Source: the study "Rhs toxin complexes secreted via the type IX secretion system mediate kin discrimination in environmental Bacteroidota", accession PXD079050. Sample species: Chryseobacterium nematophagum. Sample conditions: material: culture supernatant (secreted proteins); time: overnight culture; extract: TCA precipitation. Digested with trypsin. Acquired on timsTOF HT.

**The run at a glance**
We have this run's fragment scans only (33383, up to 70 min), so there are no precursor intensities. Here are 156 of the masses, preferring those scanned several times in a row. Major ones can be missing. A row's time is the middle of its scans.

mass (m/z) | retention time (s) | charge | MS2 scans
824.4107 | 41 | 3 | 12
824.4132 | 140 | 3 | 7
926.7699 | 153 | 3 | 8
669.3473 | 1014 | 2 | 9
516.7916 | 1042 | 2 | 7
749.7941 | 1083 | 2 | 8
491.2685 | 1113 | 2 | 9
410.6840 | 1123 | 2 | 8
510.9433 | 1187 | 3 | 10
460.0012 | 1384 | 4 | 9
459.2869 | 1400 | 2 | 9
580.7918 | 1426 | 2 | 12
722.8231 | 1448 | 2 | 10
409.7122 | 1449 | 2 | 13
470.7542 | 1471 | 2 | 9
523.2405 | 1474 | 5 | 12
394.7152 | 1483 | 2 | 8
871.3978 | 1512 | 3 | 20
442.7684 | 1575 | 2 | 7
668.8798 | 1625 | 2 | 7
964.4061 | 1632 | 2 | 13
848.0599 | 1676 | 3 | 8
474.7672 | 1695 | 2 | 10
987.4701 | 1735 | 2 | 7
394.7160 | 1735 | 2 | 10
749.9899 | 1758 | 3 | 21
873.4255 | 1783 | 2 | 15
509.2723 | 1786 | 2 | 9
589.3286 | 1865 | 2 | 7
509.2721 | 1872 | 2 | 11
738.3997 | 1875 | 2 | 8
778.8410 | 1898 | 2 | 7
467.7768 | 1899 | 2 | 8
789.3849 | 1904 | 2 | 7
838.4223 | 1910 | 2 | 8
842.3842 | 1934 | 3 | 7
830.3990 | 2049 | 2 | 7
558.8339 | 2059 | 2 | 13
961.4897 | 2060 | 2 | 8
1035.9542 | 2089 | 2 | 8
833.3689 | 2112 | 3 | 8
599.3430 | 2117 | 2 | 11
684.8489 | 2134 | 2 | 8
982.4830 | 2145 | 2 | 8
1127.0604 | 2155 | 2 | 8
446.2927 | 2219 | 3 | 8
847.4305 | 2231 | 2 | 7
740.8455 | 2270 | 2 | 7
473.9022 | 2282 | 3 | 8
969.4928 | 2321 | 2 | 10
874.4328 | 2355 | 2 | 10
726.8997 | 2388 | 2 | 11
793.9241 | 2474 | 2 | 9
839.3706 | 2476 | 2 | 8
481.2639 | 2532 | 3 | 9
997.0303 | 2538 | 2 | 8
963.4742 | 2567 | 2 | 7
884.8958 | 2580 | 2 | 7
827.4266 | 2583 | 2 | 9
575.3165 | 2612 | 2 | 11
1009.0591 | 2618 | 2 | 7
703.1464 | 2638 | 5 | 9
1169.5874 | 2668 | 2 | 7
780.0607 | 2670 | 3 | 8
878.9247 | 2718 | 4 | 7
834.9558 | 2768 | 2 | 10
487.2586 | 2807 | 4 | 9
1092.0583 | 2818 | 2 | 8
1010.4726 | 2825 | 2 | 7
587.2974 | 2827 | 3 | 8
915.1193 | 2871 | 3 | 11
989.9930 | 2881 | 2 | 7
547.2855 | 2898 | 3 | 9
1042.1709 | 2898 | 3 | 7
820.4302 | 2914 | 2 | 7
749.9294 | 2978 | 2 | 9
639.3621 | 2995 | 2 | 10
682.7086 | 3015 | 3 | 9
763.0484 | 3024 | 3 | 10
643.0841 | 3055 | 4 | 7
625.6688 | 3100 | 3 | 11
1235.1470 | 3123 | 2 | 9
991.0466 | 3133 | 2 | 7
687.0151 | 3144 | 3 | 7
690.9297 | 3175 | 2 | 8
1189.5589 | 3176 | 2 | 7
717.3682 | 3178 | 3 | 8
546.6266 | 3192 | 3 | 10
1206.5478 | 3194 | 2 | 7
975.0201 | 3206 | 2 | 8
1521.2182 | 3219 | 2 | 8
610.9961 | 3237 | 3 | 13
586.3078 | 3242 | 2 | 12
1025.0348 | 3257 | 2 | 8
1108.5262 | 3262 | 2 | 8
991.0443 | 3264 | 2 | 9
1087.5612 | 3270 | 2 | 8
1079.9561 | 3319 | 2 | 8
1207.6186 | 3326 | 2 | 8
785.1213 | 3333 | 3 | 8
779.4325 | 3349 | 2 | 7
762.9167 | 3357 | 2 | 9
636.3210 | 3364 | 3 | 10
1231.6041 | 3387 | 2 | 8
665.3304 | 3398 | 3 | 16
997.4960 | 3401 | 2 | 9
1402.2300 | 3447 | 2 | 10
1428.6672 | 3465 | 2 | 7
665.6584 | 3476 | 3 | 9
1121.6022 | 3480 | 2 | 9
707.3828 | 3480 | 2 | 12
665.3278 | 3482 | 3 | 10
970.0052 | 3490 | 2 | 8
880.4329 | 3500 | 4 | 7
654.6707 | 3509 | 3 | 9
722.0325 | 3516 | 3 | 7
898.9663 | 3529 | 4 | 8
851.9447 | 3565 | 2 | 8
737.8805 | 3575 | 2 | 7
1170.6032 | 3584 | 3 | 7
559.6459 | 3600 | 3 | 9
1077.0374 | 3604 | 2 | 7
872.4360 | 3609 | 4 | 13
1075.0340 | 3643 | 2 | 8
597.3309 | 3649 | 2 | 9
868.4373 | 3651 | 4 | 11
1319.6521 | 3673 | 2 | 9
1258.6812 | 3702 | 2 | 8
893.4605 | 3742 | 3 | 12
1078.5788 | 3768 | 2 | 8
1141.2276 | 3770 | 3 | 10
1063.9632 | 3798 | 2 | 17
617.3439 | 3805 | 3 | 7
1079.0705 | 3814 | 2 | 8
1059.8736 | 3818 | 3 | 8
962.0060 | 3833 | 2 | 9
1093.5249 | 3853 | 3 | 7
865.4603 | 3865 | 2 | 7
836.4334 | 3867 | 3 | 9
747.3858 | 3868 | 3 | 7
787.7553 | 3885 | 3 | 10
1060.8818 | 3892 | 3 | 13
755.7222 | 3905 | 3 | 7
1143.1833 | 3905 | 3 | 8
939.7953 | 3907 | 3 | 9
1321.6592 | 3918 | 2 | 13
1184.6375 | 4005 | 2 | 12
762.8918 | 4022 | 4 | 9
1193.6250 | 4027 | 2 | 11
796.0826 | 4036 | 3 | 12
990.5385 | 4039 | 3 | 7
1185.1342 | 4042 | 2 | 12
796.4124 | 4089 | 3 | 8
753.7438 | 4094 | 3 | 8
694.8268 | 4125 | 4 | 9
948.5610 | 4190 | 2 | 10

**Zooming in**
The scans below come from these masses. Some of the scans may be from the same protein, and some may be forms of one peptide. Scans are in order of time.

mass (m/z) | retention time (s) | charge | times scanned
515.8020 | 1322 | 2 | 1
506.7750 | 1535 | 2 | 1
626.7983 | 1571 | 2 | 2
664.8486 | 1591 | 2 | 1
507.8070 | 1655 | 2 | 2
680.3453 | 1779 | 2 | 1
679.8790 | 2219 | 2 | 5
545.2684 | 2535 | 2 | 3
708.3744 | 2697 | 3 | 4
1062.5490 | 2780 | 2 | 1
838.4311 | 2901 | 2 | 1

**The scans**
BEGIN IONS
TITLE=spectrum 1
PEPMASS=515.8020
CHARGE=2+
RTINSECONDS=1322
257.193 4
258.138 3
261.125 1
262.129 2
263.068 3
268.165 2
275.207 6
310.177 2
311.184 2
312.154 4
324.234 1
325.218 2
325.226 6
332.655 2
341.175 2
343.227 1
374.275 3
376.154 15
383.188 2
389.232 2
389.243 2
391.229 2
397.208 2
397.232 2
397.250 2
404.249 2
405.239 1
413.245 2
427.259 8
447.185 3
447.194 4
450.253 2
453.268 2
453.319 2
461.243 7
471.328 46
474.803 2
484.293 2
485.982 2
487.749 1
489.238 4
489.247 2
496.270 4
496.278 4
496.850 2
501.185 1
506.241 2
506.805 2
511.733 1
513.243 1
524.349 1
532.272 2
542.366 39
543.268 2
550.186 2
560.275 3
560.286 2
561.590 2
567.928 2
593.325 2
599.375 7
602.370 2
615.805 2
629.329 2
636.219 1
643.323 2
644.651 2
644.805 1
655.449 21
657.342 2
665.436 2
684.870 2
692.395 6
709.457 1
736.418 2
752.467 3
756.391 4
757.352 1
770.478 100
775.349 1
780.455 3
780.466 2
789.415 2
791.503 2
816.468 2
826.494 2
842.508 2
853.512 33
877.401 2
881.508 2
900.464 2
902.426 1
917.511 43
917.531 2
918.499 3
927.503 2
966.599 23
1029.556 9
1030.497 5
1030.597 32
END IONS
Candidates:
* LM[Oxidation]DIAPVKK: high
Marked peaks: 261.125 is b2; 263.068 is internal M[Oxidation]D; 268.165 is internal APV; 275.207 is y2; 312.154 is b3-CH4SO; 325.226 is internal PVK; 374.275 is y3; 376.154 is b3; 397.208 is internal DIAP; 450.253 is y8-H2O++; 453.319 is y4-H2O; 461.243 is a4; 471.328 is y4; 489.238 is b4; 496.278 is b5-CH4SO; 542.366 is y5; 560.275 is b5; 593.325 is b6-CH4SO; 655.449 is y6; 692.395 is b7-CH4SO; 752.467 is y7-H2O; 756.391 is b7; 770.478 is y7; 853.512 is y8-CH4SO; 917.511 is y8; 1030.597 is p

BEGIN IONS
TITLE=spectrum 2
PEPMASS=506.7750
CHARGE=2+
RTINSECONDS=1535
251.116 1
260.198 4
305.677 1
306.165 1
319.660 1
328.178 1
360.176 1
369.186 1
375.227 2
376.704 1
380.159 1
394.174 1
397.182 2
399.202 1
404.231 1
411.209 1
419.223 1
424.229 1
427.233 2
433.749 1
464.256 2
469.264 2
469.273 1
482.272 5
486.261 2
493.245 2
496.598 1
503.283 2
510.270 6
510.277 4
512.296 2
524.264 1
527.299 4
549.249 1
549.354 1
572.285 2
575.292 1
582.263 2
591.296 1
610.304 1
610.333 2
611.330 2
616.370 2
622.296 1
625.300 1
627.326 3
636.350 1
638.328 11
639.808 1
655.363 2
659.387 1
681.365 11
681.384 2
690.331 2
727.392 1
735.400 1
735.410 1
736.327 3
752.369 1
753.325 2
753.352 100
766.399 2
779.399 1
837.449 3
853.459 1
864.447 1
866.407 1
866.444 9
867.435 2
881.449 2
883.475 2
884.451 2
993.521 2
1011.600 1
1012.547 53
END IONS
Candidates:
* [Gln->pyro-Glu]-QREIQDLK: high
Marked peaks: 251.116 is b2-NH3; 260.198 is y2; 369.186 is a3; 375.227 is y3; 380.159 is b3-NH3; 397.182 is b3; 482.272 is a4; 486.261 is y4-NH3; 493.245 is b4-NH3; 503.283 is y4; 510.270 is b4; 527.299 is internal REIQ; 610.333 is a5; 616.370 is y5; 638.328 is b5; 727.392 is y6-H2O; 736.327 is b6-NH3; 753.352 is b6; 866.444 is b7; 1012.547 is p

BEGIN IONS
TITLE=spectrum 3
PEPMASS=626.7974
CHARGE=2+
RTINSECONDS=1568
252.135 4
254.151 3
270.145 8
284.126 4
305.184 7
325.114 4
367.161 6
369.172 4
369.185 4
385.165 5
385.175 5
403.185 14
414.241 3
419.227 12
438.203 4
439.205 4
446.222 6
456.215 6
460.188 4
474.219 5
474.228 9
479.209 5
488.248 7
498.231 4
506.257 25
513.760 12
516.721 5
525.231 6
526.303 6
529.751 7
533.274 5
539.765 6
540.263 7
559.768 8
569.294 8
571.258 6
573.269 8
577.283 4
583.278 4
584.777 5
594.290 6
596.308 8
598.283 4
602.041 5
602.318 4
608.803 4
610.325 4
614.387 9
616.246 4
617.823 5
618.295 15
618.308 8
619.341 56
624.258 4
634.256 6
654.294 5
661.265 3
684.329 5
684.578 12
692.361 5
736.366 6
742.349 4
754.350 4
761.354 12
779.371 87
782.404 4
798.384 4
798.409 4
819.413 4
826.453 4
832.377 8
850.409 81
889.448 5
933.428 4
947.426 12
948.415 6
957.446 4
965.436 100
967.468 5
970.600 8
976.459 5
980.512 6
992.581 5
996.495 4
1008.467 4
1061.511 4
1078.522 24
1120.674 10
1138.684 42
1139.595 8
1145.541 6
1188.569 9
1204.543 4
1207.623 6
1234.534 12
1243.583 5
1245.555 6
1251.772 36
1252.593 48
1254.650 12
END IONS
Candidates:
* SSLDAC[Carbamidomethyl]LSNTGK: high
Marked peaks: 270.145 is b3-H2O; 305.184 is y3; 385.175 is b4-H2O; 403.185 is b4; 419.227 is y4; 446.222 is a5; 456.215 is b5-H2O; 460.188 is internal LDAC[Carbamidomethyl]; 474.219 is b5; 488.248 is y5-H2O; 506.257 is y5; 539.765 is y10++; 540.263 is y10++ isotope; 583.278 is y11++; 602.318 is y6-NH3; 616.246 is b6-H2O; 619.341 is y6; 634.256 is b6; 761.354 is y7-H2O; 779.371 is y7; 850.409 is y8; 947.426 is y9-H2O; 948.415 is b9; 965.436 is y9; 1078.522 is y10; 1252.593 is p

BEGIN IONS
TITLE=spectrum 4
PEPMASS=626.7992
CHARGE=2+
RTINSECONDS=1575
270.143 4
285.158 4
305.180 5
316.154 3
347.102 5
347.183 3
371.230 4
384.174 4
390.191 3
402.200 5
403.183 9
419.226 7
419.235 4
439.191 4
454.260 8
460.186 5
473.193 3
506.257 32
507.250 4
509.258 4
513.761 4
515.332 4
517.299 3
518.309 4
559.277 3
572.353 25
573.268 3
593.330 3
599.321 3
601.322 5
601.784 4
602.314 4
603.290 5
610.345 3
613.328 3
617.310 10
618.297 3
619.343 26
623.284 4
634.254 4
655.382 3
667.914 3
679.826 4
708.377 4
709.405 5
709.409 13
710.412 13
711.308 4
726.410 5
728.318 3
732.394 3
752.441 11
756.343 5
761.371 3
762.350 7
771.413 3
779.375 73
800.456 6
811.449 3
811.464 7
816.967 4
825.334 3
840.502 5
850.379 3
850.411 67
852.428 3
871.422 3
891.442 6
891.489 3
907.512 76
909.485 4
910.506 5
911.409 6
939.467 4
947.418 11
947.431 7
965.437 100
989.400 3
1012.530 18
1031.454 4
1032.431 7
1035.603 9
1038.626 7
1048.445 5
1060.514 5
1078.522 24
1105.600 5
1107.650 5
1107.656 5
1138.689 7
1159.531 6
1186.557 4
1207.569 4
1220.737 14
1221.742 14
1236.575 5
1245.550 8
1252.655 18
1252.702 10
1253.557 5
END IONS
Same precursor as scan 3 and at about the same time. Recurring here: that scan's y3, y4, y5, y6, y7, y8, y9 and y10.
Candidates:
* SSLDAC[Carbamidomethyl]LSNTGK: high
Marked peaks: 270.143 is b3-H2O; 305.180 is y3; 347.102 is internal DAC[Carbamidomethyl]; 390.191 is y7++; 402.200 is y4-NH3; 403.183 is b4; 419.226 is y4; 460.186 is internal LDAC[Carbamidomethyl]; 506.257 is y5; 602.314 is y6-NH3; 619.343 is y6; 634.254 is b6; 762.350 is y7-NH3; 779.375 is y7; 850.411 is y8; 947.431 is y9-H2O; 965.437 is y9; 1031.454 is b10-H2O; 1032.431 is b10-NH3; 1060.514 is y10-H2O; 1078.522 is y10
Apparently also in the isolation window: LKENGLLAKPTHGNIIR, 3+, precursor 625.37. Ions: 371.230 is b3; 515.332 is y4; 572.353 is y5; 655.382 is b6; 709.409 is y6; 907.512 is y8; 1035.603 is y9

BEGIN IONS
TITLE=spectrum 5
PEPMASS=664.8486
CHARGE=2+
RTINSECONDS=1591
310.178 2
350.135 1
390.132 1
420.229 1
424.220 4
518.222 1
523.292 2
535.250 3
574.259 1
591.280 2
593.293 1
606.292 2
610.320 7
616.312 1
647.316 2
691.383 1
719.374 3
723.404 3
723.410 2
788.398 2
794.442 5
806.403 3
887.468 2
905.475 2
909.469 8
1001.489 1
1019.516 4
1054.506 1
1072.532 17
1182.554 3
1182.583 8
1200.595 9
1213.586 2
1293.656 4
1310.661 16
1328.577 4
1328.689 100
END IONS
Candidates:
* KQYDALSVNYK: high
Marked peaks: 310.178 is y2; 350.135 is internal YDA; 420.229 is b3; 424.220 is y3; 518.222 is b4-NH3; 523.292 is y4; 535.250 is b4; 593.293 is y5-NH3; 606.292 is b5; 610.320 is y5; 691.383 is a6; 719.374 is b6; 723.404 is y6; 788.398 is b7-H2O; 794.442 is y7; 806.403 is b7; 887.468 is b8-H2O; 905.475 is b8; 909.469 is y8; 1019.516 is b9; 1072.532 is y9; 1182.583 is b10; 1200.595 is y10; 1328.689 is p

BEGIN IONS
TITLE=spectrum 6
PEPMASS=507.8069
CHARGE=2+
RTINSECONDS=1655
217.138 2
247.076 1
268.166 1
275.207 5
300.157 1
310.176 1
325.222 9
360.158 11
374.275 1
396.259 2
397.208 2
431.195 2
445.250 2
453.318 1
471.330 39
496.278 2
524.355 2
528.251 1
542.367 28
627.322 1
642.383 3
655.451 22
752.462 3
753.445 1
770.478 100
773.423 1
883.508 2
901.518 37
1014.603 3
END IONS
Compared with scan 1, the neutral mass is about 15.99 Da lighter. Recurring here: that scan's y2, y3, y4, y5, y6 and y7. Moved by the same mass: scan 1's b3 to 360.158, y8 to 901.518.
Candidates:
* LMDIAPVKK: high
Marked peaks: 217.138 is a2; 247.076 is internal MD; 268.166 is internal APV; 275.207 is y2; 300.157 is internal DIA; 325.222 is internal PVK; 360.158 is b3; 374.275 is y3; 396.259 is internal APVK; 397.208 is internal DIAP; 431.195 is internal MDIA; 453.318 is y4-H2O; 471.330 is y4; 542.367 is y5; 655.451 is y6; 752.462 is y7-H2O; 753.445 is y7-NH3; 770.478 is y7; 883.508 is y8-H2O; 901.518 is y8; 1014.603 is p

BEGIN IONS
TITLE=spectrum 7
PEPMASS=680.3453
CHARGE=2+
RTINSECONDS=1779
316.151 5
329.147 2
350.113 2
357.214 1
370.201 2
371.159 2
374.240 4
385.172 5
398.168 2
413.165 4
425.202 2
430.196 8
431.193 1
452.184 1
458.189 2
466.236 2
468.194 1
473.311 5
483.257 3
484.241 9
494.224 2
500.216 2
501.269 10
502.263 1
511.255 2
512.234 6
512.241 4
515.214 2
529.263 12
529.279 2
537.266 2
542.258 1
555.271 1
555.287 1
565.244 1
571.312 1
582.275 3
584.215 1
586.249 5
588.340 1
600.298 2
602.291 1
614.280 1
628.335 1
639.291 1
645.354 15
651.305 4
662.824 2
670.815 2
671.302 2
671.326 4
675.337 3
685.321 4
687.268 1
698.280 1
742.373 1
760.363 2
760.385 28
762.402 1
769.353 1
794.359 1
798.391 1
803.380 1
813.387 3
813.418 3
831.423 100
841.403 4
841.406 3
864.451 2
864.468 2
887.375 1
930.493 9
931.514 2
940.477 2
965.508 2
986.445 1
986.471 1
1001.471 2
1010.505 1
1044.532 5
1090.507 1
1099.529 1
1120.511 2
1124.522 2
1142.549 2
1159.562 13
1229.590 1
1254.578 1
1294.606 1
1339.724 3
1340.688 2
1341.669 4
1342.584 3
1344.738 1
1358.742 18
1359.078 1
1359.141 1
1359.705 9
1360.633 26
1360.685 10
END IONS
Candidates:
* SLDNVADGDVQVK: high
Marked peaks: 316.151 is b3; 329.147 is internal DNV; 357.214 is y3-NH3; 374.240 is y3; 413.165 is b4-NH3; 430.196 is b4; 473.311 is y4; 501.269 is a5; 511.255 is b5-H2O; 512.234 is b5-NH3; 529.263 is b5; 571.312 is y5-NH3; 588.340 is y5; 600.298 is b6; 628.335 is y6-NH3; 645.354 is y6; 742.373 is y7-H2O; 760.385 is y7; 813.418 is y8-H2O; 831.423 is y8; 887.375 is b9; 930.493 is y9; 986.445 is b10; 1044.532 is y10; 1159.562 is y11

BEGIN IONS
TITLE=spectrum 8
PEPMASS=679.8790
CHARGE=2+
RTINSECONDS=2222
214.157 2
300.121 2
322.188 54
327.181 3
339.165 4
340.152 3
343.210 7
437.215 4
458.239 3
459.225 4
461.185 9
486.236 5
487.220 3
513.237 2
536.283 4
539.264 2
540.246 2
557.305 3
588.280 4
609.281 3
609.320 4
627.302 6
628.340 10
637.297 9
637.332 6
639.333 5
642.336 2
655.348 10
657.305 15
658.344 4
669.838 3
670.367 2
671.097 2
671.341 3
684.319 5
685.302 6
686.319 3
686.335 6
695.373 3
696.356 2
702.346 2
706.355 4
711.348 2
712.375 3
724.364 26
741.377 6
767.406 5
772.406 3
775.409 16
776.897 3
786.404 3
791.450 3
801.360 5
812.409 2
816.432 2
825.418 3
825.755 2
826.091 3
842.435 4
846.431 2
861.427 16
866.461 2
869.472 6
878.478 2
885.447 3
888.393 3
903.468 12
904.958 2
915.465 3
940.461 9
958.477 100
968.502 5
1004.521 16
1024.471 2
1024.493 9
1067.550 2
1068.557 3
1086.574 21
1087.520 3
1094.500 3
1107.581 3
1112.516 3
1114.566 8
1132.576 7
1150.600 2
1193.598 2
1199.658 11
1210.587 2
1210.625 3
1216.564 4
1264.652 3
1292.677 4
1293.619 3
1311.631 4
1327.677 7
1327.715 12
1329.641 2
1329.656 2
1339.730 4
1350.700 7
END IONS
Candidates:
* ILQTQFAVDPAR: fairly high
Marked peaks: 343.210 is y3; 458.239 is y4; 557.305 is y5; 628.340 is y6; 775.409 is y7; 885.447 is y8-H2O; 903.468 is y8; 1004.521 is y9; 1114.566 is y10-H2O; 1132.576 is y10

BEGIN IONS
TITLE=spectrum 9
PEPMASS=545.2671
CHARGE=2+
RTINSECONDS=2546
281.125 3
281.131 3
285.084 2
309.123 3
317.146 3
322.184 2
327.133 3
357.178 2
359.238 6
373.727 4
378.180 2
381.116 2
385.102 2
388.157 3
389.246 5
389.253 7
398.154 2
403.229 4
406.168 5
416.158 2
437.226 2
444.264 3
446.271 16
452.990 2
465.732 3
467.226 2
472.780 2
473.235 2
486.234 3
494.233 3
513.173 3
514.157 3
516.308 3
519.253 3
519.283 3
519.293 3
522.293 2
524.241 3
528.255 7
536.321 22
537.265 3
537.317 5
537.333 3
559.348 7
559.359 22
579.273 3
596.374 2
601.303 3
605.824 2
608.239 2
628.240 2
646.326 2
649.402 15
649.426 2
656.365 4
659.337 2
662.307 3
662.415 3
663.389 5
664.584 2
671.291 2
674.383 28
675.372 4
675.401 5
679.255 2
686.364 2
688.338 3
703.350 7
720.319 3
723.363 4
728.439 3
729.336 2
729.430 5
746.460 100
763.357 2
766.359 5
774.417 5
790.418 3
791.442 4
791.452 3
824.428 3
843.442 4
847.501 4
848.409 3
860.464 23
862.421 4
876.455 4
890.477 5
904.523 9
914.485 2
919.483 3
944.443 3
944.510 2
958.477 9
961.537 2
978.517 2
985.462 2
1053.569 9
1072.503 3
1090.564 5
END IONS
Candidates:
* DNWDLSALR: fairly high
Marked peaks: 359.238 is y3; 388.157 is a3; 398.154 is b3-H2O; 416.158 is b3; 446.271 is y4; 513.173 is b4-H2O; 514.157 is b4-NH3; 559.359 is y5; 656.365 is y6-H2O; 674.383 is y6; 843.442 is y7-NH3; 860.464 is y7

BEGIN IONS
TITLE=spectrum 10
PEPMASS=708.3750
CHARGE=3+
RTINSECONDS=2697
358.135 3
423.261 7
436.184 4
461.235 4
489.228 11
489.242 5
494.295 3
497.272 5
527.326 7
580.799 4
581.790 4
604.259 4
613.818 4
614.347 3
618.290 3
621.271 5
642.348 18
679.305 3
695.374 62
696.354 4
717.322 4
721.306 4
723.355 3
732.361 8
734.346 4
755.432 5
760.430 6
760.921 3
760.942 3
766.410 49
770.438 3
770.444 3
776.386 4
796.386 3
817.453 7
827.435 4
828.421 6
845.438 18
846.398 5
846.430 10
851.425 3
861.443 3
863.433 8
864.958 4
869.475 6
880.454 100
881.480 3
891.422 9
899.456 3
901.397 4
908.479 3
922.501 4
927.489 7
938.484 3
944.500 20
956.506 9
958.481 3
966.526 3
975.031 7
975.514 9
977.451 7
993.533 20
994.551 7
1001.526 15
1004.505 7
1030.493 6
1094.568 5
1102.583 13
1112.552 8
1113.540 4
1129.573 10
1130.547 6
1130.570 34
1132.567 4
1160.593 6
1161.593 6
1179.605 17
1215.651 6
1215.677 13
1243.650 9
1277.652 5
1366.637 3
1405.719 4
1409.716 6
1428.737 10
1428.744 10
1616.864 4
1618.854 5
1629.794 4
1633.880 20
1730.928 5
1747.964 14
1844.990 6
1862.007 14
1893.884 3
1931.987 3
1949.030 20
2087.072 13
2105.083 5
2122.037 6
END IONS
Candidates:
* SSSNIDKLVGEINASNAYIK: high
Marked peaks: 358.135 is b4-H2O; 423.261 is y3; 436.184 is internal SNAY; 461.235 is a5; 489.228 is b5; 494.295 is y4; 497.272 is y9++; 581.790 is y11-NH3++; 604.259 is b6; 613.818 is b12-NH3++; 695.374 is y6; 732.361 is b7; 760.430 is y14++; 766.410 is y7; 827.435 is b8-H2O; 845.438 is b8; 863.433 is y8-NH3; 880.454 is y8; 922.501 is y17-H2O++; 927.489 is b9-NH3; 944.500 is b9; 975.031 is y18++; 993.533 is y9; 1001.526 is b10; 1102.583 is a11; 1112.552 is b11-H2O; 1113.540 is b11-NH3; 1130.570 is b11; 1161.593 is y11-H2O; 1179.605 is y11; 1243.650 is b12; 1428.737 is b14; 1616.864 is y15-H2O; 1629.794 is b16; 1730.928 is y16-NH3; 1747.964 is y16; 1844.990 is y17-NH3; 1862.007 is y17; 1949.030 is y18

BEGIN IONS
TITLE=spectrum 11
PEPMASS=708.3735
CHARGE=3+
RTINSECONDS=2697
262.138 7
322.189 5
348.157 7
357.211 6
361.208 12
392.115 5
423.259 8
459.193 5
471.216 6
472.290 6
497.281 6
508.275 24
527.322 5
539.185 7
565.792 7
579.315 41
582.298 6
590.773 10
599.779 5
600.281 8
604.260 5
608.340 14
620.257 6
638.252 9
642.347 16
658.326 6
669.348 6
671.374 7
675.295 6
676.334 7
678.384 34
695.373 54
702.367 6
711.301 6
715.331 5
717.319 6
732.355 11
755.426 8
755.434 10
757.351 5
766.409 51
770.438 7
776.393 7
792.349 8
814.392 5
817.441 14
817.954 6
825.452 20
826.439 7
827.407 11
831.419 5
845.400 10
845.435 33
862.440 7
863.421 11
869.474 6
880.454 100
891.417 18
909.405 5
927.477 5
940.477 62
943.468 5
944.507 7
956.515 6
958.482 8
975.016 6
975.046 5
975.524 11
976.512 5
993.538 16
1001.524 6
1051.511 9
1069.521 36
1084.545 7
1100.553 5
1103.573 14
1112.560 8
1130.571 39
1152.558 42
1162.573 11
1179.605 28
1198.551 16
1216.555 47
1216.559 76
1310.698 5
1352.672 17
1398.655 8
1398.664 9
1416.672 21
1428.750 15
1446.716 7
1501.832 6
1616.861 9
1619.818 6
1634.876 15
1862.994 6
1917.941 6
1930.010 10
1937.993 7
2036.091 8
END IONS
Same precursor as scan 10 and at about the same time. Shared peaks include that scan's y3, y6, y7, y8, y9, y9++, y11 and y18++.
Candidates:
* SSSNIDKLVGEINASNAYIK: high
Marked peaks: 357.211 is internal IDK; 423.259 is y3; 471.216 is b5-H2O; 497.281 is y9++; 565.792 is b11++; 604.260 is b6; 608.340 is y5; 695.373 is y6; 702.367 is p-H2O+++; 715.331 is b7-NH3; 732.355 is b7; 766.409 is y7; 817.441 is a8; 817.954 is y15++; 845.435 is b8; 862.440 is y8-H2O; 863.421 is y8-NH3; 880.454 is y8; 927.477 is b9-NH3; 944.507 is b9; 975.016 is y18++; 975.524 is y9-H2O; 976.512 is y9-NH3; 993.538 is y9; 1001.524 is b10; 1112.560 is b11-H2O; 1130.571 is b11; 1162.573 is y11-NH3; 1179.605 is y11; 1428.750 is b14; 1501.832 is y14-H2O; 1616.861 is y15-H2O; 1634.876 is y15; 2036.091 is y19

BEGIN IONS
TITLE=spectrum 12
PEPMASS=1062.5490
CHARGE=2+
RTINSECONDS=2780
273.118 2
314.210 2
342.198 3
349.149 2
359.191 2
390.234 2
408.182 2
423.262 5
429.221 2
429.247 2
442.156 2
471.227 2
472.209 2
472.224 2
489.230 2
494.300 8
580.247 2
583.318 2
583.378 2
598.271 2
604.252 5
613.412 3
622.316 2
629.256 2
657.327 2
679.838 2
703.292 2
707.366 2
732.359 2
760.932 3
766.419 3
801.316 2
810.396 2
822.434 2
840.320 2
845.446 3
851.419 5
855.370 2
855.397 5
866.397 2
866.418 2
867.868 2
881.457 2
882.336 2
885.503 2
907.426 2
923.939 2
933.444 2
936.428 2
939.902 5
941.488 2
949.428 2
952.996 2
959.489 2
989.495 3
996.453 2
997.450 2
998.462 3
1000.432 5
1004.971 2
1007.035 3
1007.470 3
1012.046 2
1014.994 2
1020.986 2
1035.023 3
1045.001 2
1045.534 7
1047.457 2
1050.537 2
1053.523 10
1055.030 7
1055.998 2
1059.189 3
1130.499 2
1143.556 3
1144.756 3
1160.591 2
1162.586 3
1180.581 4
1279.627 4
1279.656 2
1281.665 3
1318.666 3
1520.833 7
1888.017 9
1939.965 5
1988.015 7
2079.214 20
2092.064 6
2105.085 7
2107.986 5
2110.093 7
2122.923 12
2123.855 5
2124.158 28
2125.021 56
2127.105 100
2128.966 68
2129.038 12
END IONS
Relative to scan 10, the neutral mass is about 0.98 Da heavier. Shared peaks include that scan's b5, b6, b7, b8, y3, y4 and y7. Shifted by that mass, divided by the ion's charge: that scan's y11 to 1180.581, y14++ to 760.932.
Candidates:
* SSSNIDKLVGEIN[Deamidated]ASNAYIK: low
Marked peaks: 423.262 is y3; 471.227 is b5-H2O; 472.209 is b5-NH3; 489.230 is b5; 494.300 is y4; 604.252 is b6; 679.838 is b13++; 732.359 is b7; 760.932 is y14++; 766.419 is y7; 845.446 is b8; 851.419 is b17++; 923.939 is b18-H2O++; 989.495 is b19++; 1053.523 is p-H2O++; 1162.586 is y11-H2O; 1180.581 is y11; 1279.656 is y12; 1520.833 is y14

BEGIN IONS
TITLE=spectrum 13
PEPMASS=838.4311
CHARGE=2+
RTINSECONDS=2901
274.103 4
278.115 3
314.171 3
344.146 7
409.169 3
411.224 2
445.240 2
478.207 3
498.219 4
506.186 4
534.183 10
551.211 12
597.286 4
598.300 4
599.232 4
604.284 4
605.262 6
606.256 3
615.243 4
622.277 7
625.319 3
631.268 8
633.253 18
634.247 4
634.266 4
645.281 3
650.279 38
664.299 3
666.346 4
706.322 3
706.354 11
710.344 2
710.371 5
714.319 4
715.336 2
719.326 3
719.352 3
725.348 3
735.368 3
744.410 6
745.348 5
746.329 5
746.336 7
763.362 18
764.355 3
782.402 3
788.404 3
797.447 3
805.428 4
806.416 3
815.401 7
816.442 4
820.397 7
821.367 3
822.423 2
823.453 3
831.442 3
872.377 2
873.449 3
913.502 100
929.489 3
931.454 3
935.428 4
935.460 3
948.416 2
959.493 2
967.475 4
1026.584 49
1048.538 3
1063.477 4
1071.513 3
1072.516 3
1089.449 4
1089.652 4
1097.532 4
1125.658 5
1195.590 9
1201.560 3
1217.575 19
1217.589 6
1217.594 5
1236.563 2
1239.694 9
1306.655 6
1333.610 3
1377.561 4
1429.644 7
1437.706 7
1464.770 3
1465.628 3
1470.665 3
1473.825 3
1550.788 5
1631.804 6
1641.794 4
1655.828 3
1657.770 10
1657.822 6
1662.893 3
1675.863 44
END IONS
Candidates:
* TGDYNVLPAAQ[Deamidated]EVLGK: medium
Marked peaks: 274.103 is b3; 278.115 is internal YN; 498.219 is internal PAAQ[Deamidated]E; 534.183 is b5-NH3; 551.211 is b5; 597.286 is internal PAAQ[Deamidated]EV; 633.253 is b6-NH3; 650.279 is b6; 735.368 is a7; 745.348 is b7-H2O; 746.336 is b7-NH3; 763.362 is b7; 816.442 is y8; 913.502 is y9; 931.454 is b9; 1026.584 is y10; 1125.658 is y11; 1239.694 is y12; 1675.863 is p

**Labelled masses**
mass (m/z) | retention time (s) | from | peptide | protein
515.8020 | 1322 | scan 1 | LM[Oxidation]DIAPVKK | OmpA-like domain-containing protein (A0A3M7L6L2)
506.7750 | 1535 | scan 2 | [Gln->pyro-Glu]-QREIQDLK | OmpA-like domain-containing protein (A0A3M7L6L2)
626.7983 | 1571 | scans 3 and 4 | SSLDAC[Carbamidomethyl]LSNTGK | OmpA-like domain-containing protein (A0A3M7L6L2)
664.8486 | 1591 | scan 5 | KQYDALSVNYK | OmpA-like domain-containing protein (A0A3M7L6L2)
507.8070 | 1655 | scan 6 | LMDIAPVKK | OmpA-like domain-containing protein (A0A3M7L6L2)
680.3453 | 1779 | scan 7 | SLDNVADGDVQVK | OmpA-like domain-containing protein (A0A3M7L6L2)
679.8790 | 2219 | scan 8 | ILQTQFAVDPAR | OmpA-like domain-containing protein (A0A3M7L6L2)
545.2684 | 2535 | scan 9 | DNWDLSALR | OmpA-like domain-containing protein (A0A3M7L6L2)
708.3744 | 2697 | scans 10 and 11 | SSSNIDKLVGEINASNAYIK | OmpA-like domain-containing protein (A0A3M7L6L2)
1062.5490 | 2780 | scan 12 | SSSNIDKLVGEIN[Deamidated]ASNAYIK (uncertain) | OmpA-like domain-containing protein (A0A3M7L6L2), if the peptide is right
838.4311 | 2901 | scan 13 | TGDYNVLPAAQ[Deamidated]EVLGK (uncertain) | OmpA-like domain-containing protein (A0A3M7L6L2), if the peptide is right

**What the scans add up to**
- Scans 1, 2, 3, 4, 5, 6, 7, 8, 9, 10 and 11: 8 peptides of OmpA-like domain-containing protein (D1632_17665, A0A3M7L6L2). These scans cover residues 23-33, 43-50, 72-103, 126-138, 203-211, 218-229 and 270-278 of its 278 residues. Scans 12 and 13 may belong here too.